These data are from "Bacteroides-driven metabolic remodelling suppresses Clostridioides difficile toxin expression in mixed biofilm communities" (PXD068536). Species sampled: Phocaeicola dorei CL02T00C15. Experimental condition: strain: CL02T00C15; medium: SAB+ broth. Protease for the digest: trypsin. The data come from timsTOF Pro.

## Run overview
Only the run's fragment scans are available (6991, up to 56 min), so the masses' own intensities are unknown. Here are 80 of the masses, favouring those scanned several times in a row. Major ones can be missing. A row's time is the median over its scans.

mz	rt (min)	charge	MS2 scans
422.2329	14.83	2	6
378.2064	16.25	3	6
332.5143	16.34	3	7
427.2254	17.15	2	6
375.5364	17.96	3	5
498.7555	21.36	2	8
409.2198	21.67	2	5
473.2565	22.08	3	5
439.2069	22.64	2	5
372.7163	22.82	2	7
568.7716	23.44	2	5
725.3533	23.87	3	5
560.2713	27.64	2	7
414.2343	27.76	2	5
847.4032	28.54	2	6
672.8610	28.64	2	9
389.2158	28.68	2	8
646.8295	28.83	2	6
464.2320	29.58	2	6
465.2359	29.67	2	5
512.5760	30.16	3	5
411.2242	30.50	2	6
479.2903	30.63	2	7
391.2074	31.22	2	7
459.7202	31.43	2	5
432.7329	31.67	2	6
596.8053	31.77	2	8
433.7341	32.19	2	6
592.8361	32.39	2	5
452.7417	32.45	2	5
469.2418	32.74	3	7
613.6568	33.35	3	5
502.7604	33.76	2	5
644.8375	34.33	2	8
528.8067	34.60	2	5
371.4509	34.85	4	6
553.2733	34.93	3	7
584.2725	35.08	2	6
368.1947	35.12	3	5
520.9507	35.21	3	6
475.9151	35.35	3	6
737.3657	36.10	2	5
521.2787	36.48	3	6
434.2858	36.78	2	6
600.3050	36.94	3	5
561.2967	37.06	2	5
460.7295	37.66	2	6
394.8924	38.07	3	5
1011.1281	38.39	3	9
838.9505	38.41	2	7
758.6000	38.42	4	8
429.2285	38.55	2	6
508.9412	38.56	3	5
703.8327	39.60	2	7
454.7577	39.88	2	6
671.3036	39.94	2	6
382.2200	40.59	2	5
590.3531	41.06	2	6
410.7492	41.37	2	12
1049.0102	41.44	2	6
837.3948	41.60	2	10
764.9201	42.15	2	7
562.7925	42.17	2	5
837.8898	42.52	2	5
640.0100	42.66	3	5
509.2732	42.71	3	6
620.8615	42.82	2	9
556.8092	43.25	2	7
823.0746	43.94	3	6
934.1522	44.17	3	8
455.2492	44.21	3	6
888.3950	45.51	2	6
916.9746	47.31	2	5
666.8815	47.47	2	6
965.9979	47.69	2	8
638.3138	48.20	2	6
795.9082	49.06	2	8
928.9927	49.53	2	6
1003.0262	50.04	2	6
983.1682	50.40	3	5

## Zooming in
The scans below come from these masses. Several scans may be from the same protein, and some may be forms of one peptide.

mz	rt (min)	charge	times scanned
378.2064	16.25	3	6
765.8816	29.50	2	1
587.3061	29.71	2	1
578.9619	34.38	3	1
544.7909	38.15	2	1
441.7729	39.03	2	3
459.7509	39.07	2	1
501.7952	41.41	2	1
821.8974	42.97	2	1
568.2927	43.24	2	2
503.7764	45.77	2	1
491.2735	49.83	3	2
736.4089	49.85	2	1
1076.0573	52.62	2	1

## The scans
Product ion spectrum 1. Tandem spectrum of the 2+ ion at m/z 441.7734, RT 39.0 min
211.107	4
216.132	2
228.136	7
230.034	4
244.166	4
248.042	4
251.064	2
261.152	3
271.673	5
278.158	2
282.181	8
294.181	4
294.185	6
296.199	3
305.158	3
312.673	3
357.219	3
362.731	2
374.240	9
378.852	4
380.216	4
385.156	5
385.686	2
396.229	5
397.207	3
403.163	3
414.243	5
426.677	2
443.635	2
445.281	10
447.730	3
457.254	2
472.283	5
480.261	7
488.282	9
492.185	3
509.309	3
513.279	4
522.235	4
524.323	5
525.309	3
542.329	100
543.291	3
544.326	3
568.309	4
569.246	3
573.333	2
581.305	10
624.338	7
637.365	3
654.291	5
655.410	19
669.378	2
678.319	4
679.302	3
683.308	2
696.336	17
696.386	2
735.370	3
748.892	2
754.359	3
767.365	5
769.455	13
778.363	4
ID: LNIPALNK 99%
From: Methylcobamide--CoM methyltransferase (DWW04_14605, A0A412Z2Z4)
Matched peaks:
b2-NH3 211.107
b2 228.136
y2 261.152
y5^2 271.673
internal-IPA 282.181
y3-NH3 357.219
y3 374.240
y4 445.281
b5 509.309
y5-NH3 525.309
y5 542.329
y6 655.410
y7 769.455

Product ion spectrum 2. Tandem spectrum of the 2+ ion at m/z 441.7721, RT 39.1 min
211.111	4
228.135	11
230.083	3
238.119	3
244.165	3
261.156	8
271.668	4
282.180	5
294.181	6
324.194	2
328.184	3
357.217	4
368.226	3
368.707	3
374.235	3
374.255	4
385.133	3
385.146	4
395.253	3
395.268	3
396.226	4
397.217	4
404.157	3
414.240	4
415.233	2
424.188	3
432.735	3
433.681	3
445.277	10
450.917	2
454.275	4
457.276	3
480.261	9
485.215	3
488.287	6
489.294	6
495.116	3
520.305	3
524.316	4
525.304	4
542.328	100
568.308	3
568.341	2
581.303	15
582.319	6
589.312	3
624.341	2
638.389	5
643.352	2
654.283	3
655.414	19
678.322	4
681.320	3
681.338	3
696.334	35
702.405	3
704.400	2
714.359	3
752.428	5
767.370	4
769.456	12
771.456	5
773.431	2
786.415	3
Same precursor as scan 1 and at about the same time. Recurring here: that scan's b2, y2, y3, y4, y5, y5^2, y6 and y7.
ID: LNIPALNK 99%
From: Methylcobamide--CoM methyltransferase (DWW04_14605, A0A412Z2Z4)
Matched peaks:
b2 228.135
y2 261.156
y5^2 271.668
internal-IPA 282.180
b3-NH3 324.194
y3-NH3 357.217
y3 374.235
internal-IPAL 395.268
internal-NIPA 396.226
y4 445.277
y5-NH3 525.304
y5 542.328
y6-NH3 638.389
y6 655.414
y7-NH3 752.428
y7 769.456

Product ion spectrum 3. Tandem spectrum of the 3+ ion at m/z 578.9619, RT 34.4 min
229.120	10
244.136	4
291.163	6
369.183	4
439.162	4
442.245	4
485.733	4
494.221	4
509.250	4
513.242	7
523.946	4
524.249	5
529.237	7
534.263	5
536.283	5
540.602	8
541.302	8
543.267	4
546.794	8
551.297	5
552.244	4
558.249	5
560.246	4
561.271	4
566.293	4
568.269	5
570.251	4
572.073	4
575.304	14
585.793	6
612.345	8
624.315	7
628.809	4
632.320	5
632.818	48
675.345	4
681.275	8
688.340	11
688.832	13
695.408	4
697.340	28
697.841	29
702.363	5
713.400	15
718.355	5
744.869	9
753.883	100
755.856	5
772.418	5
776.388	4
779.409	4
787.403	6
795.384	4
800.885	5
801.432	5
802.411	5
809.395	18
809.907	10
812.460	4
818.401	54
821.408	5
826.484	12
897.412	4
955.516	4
ID: VELEN[+0.9840]GHEITAHISGK 99%
From: Translation initiation factor IF-1 (infA, A0A076IUG0)
Matched peaks:
b2 229.120
y3 291.163
y5 541.302
y10^2 546.794
y11-H2O^2 566.293
b5-H2O 568.269
y11^2 575.304
y6 612.345
y12-NH3^2 624.315
y12^2 632.818
y13-H2O^2 688.340
y13-NH3^2 688.832
y13^2 697.340
y13^2 isotope 697.841
y7 713.400
y14-H2O^2 744.869
y14^2 753.883
y15-H2O^2 809.395
y15^2 818.401
y8 826.484
y9 955.516

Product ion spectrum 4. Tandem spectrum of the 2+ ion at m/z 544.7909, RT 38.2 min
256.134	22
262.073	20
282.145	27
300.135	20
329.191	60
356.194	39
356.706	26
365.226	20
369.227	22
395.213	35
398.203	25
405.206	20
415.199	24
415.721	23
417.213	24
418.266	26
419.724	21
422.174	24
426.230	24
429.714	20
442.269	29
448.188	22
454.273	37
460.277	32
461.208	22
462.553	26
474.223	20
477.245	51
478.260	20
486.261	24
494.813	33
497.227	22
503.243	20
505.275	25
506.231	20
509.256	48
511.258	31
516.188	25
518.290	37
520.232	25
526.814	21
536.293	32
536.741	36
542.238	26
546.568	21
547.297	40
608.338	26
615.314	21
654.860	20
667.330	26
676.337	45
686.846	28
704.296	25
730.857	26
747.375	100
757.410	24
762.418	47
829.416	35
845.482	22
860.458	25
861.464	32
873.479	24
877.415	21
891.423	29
ID: EVLAEAFPGR 90%
From: Agmatine deiminase family protein (QNN11_13530, A0AA95HKE7)
Matched peaks:
y3 329.191
y5 547.297
y6 676.337
y7 747.375
y8 860.458

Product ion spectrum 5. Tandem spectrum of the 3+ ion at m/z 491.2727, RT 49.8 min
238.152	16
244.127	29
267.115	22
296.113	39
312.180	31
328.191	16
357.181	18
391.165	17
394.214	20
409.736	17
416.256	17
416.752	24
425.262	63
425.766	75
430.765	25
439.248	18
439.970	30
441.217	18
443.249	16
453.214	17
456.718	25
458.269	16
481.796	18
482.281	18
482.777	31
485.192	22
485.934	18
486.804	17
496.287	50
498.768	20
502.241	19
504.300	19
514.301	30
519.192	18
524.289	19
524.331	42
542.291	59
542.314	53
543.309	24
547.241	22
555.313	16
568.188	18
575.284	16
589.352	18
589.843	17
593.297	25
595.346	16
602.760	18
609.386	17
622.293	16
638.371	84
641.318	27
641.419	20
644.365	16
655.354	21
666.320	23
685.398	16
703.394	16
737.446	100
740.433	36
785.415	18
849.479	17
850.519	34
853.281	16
ID: MYVVEIVNVLHR 99%
From: Flavin reductase family protein (GKD17_23160, A0A858XU52)
Matched peaks:
a2 267.115
y2 312.180
y3 425.262
y7^2 425.766
y4 524.331
y10^2 589.352
b5 622.293
y5 638.371
y6 737.446
y7 850.519

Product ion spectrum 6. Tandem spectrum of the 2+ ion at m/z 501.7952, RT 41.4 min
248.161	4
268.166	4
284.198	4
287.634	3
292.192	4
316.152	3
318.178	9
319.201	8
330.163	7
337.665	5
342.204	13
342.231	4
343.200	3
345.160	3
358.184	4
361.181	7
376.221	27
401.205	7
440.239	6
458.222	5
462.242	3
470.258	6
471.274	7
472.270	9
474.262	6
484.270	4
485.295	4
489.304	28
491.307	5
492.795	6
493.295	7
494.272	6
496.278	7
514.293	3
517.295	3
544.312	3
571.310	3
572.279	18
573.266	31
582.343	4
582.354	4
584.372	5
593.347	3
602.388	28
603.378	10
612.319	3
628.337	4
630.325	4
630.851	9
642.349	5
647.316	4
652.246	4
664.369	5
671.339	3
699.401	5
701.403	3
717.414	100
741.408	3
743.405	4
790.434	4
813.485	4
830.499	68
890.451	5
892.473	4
ID: ATLDLLGATK 99%
From: Methylcobamide--CoM methyltransferase (DWW04_14605, A0A412Z2Z4)
Matched peaks:
y2 248.161
b3-H2O 268.166
internal-LLG 284.198
y3 319.201
internal-LDL 342.204
internal-LGAT 343.200
y4 376.221
b4 401.205
y5 489.304
precursor-H2O^2 492.795
precursor-H2O^2 isotope 493.295
b5-H2O 496.278
b5 514.293
y6-H2O 584.372
y6 602.388
y7-H2O 699.401
y7 717.414
y8 830.499

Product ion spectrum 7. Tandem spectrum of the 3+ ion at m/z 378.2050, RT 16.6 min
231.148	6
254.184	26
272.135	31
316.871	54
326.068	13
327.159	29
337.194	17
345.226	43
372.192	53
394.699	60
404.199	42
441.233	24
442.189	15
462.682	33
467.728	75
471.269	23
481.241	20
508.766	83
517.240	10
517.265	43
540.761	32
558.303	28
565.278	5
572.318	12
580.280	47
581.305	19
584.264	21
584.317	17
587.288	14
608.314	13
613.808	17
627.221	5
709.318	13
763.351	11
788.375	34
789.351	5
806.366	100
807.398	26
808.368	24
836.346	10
ID: no reliable match

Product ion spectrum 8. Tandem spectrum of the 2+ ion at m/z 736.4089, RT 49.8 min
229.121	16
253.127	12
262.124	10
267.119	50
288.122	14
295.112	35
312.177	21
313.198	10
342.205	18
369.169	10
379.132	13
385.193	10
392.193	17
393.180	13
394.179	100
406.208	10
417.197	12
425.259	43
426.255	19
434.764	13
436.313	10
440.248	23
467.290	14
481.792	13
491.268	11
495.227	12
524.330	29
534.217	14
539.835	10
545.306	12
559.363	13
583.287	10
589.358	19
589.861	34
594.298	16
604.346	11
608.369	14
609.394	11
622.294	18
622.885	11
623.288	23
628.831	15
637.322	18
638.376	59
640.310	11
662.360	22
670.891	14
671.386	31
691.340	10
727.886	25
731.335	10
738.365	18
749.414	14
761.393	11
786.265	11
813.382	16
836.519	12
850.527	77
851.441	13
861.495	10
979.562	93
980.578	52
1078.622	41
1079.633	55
The same neutral mass as scan 5, at another charge and at about the same time. Recurring here: scan 5's b5, y2, y3, y4, y5, y7 and y10^2.
ID: MYVVEIVNVLHR 99%
From: Flavin reductase family protein (GKD17_23160, A0A858XU52)
Matched peaks:
a2 267.119
b2 295.112
y2 312.177
internal-VEI 342.205
b3 394.179
y3 425.259
y4 524.330
y10^2 589.358
a5 594.298
b5 622.294
y5 638.376
y11^2 670.891
precursor-NH3^2 727.886
y7 850.527
y8 979.562
y9 1078.622
y9 isotope 1079.633

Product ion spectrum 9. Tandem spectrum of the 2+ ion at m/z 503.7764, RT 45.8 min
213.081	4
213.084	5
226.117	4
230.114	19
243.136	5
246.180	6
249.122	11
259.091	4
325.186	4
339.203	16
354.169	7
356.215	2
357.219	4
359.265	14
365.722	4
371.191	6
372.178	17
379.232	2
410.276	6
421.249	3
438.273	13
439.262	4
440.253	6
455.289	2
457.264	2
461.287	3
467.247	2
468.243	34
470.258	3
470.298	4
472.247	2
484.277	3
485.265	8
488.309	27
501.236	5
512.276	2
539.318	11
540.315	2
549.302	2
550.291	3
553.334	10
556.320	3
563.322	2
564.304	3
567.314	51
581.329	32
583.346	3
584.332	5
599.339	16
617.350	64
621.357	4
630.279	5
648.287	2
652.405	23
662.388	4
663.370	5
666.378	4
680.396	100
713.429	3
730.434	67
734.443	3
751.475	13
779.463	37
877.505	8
ID: EFLEELVK 99%
From: Dipeptidase (FSA04_18900, A0A5C6KZG4)
Matched peaks:
y2 246.180
a2 249.122
internal-LEE-H2O 354.169
y3 359.265
y6^2 365.722
internal-LEE 372.178
y7^2 439.262
y4-H2O 470.298
y4 488.309
b4-H2O 501.236
y5-H2O 599.339
y5 617.350
b5-H2O 630.279
b5 648.287
y6 730.434
y7 877.505

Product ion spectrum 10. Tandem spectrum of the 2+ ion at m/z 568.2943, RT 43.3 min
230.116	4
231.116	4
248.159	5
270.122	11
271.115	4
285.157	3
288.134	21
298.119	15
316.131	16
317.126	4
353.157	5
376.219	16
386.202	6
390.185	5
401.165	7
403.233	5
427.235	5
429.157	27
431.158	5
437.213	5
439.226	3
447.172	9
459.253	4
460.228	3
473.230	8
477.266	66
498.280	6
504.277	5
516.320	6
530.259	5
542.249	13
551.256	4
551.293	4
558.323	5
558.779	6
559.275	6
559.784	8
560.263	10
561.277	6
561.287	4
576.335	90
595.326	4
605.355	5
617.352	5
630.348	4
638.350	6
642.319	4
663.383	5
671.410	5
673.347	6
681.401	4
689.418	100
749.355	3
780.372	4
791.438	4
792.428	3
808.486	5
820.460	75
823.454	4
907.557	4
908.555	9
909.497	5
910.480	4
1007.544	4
ID: EWMLVTAGTK 99%
From: Flavin reductase family protein (GKD17_23160, A0A858XU52)
Matched peaks:
y2 248.159
a2 288.134
b2-H2O 298.119
b2 316.131
y4 376.219
b3-H2O 429.157
b3 447.172
y5-H2O 459.253
y5 477.266
b4-H2O 542.249
y6-H2O 558.323
precursor-NH3^2 559.784
y6 576.335
y7-H2O 671.410
y7 689.418
y8 820.460

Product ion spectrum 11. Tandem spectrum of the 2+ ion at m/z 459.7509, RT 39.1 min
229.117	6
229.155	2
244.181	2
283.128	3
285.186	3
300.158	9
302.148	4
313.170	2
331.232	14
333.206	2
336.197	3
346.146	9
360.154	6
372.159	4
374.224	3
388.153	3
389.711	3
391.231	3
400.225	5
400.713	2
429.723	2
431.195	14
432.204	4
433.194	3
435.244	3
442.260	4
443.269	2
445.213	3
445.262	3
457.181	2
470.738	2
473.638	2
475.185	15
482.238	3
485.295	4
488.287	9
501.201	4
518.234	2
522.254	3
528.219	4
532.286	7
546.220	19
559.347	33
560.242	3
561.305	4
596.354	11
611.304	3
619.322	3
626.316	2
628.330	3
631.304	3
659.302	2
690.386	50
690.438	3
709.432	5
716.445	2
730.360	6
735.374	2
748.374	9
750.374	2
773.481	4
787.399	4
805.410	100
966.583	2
ID: IDMVEALK 99%
From: Methylcobamide--CoM methyltransferase (DWW04_14605, A0A412Z2Z4)
Matched peaks:
b2 229.117
y3 331.232
b3 360.154
internal-MVEA 431.195
y4-H2O 442.260
internal-DMVE 475.185
y5 559.347
b6 659.302
y6 690.386
y7-H2O 787.399
y7 805.410

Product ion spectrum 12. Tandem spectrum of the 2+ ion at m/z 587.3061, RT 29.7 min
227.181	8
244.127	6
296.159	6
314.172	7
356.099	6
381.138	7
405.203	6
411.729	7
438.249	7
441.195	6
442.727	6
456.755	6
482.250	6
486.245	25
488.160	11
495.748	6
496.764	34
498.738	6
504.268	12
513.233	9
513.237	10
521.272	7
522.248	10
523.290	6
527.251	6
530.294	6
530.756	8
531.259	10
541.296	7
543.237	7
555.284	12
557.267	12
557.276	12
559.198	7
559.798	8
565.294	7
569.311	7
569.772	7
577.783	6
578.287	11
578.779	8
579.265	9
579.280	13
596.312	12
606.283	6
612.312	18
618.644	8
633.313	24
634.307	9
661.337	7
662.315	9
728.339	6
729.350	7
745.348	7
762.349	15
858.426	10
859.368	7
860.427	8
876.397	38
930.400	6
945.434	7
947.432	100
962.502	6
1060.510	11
ID: LLANEEDIEK 99%
From: Methylcobamide--CoM methyltransferase (DWW04_14605, A0A412Z2Z4)
Matched peaks:
internal-NEED 488.160
y4 504.268
y9-NH3^2 522.248
b5-H2O 523.290
y9^2 530.756
y9^2 isotope 531.259
b5 541.296
precursor-H2O^2 578.287
precursor-NH3^2 578.779
y5 633.313
y6 762.349
y7-NH3 859.368
y7 876.397
y8-NH3 930.400
y8 947.432
y9 1060.510

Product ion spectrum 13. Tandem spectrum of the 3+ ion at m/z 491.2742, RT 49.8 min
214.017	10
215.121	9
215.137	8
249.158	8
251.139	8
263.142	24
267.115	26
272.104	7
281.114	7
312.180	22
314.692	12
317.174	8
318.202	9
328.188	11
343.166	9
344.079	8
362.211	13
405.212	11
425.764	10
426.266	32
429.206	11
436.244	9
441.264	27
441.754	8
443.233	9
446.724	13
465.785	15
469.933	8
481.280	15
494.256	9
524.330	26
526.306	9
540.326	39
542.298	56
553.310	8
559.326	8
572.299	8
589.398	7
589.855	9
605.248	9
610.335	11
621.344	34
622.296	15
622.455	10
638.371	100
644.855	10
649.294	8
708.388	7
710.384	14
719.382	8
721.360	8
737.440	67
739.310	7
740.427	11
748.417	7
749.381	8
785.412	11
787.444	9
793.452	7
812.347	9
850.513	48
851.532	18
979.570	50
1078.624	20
Same neutral mass as scan 8, in a different charge state and at about the same time. Recurring here: scan 8's b5, y2, y4, y5, y7, y8 and y9.
ID: MYVVEIVNVLHR 99%
From: Flavin reductase family protein (GKD17_23160, A0A858XU52)
Matched peaks:
a2 267.115
y2 312.180
internal-VVE 328.188
y7^2 425.764
y8-H2O^2 481.280
y4 524.330
y5-NH3 621.344
b5 622.296
y5 638.371
y6 737.440
y7 850.513
y8 979.570
y9 1078.624

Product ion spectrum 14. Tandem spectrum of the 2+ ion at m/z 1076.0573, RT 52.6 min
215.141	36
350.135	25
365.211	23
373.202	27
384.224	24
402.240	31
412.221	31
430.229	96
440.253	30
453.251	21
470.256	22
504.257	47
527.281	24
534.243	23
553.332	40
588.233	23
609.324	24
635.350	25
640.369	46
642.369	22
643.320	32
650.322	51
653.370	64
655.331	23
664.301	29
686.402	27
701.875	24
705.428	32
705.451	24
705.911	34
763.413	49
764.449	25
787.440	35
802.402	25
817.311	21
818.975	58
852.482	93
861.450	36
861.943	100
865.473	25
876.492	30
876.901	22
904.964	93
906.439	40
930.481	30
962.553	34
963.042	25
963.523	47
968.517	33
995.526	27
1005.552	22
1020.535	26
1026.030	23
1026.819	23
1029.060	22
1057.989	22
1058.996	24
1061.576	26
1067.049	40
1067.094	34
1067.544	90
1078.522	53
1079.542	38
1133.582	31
ID: ATGLSPLFTENGSIIFEQAR 99%
From: Flavin reductase family protein (GKD17_23160, A0A858XU52)
Matched peaks:
b5-H2O 412.221
b5 430.229
b6 527.281
b7 640.369
y5 650.322
y6 763.413
b8 787.440
y15^2 861.450
y7 876.492
y16^2 904.964
y8 963.523
y9 1020.535
precursor-H2O^2 1067.049
precursor-NH3^2 1067.544

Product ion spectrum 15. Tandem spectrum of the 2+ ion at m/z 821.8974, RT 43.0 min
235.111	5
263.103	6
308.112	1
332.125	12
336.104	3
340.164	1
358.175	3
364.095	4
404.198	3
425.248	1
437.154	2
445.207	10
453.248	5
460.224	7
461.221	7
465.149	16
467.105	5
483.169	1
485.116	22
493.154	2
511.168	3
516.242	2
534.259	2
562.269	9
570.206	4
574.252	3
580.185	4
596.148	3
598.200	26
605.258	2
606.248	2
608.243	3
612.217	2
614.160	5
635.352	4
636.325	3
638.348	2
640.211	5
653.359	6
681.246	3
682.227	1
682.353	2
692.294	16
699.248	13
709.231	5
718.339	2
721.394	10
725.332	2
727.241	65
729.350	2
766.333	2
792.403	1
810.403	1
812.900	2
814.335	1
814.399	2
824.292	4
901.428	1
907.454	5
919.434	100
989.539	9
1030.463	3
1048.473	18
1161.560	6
ID: SVGDTYLPYIQGDSK 60% / none of these 40%
From: Dipeptidase (FSA04_18900, A0A5C6KZG4), if the peptide is right
Matched peaks:
y5-H2O 516.242
y5 534.259
b6-H2O 605.258
b7-H2O 718.339
y7-H2O 792.403
y7 810.403
precursor-H2O^2 812.900
y8 907.454

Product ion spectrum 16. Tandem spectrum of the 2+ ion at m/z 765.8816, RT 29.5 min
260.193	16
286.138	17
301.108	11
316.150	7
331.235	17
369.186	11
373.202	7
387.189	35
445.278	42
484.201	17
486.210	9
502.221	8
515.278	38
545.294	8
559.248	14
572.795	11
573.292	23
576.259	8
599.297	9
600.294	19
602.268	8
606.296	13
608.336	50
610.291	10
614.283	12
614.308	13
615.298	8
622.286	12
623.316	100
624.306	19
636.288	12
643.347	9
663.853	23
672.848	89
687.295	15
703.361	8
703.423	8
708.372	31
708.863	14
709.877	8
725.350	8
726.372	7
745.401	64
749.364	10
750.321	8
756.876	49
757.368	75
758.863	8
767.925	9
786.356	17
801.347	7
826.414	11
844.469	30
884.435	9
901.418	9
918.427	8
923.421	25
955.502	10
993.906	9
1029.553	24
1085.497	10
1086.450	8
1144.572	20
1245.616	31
ID: DAVTDGQVHYNAIK 99%
From: Methylcobamide--CoM methyltransferase (DWW04_14605, A0A412Z2Z4)
Matched peaks:
y2 260.193
b3 286.138
internal-VTD 316.150
y3 331.235
b4 387.189
y4 445.278
b5-H2O 484.201
internal-HYNA 486.210
b5 502.221
y9^2 515.278
y10^2 572.795
y5 608.336
y11-H2O^2 614.308
y11^2 623.316
b12^2 636.288
y12-H2O^2 663.853
y12^2 672.848
b7 687.295
y13^2 708.372
y6 745.401
precursor-H2O^2 756.876
precursor-NH3^2 757.368
b8 786.356
y7 844.469
b9 923.421
y8-NH3 955.502
y9 1029.553
y10 1144.572
y11 1245.616

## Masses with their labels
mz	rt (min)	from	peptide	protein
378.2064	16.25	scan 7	unlabelled	-
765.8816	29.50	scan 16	DAVTDGQVHYNAIK	Methylcobamide--CoM methyltransferase (A0A412Z2Z4)
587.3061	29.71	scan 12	LLANEEDIEK	Methylcobamide--CoM methyltransferase (A0A412Z2Z4)
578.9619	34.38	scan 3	VELEN[+0.9840]GHEITAHISGK	infA
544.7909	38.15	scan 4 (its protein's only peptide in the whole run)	EVLAEAFPGR	Agmatine deiminase family protein (A0AA95HKE7) (rests on one peptide)
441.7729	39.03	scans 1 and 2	LNIPALNK	Methylcobamide--CoM methyltransferase (A0A412Z2Z4)
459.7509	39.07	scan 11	IDMVEALK	Methylcobamide--CoM methyltransferase (A0A412Z2Z4)
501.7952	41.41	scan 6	ATLDLLGATK	Methylcobamide--CoM methyltransferase (A0A412Z2Z4)
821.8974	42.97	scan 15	SVGDTYLPYIQGDSK (uncertain)	Dipeptidase (A0A5C6KZG4), if the peptide is right
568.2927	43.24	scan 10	EWMLVTAGTK	Flavin reductase family protein (A0A858XU52)
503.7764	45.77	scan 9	EFLEELVK	Dipeptidase (A0A5C6KZG4)
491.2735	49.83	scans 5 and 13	MYVVEIVNVLHR	Flavin reductase family protein (A0A858XU52)
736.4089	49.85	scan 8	MYVVEIVNVLHR	Flavin reductase family protein (A0A858XU52)
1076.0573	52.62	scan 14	ATGLSPLFTENGSIIFEQAR	Flavin reductase family protein (A0A858XU52)

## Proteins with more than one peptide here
- Scans 1, 2, 6, 11, 12 and 16: 5 peptides of Methylcobamide--CoM methyltransferase (DWW04_14605, A0A412Z2Z4). These scans cover residues 39-52, 94-111, 256-263 and 292-301 of its 336 residues.
- Scans 5, 8, 10, 13 and 14: 3 peptides of Flavin reductase family protein (GKD17_23160, A0A858XU52). These scans cover residues 20-29, 100-119 and 157-168 of its 168 residues.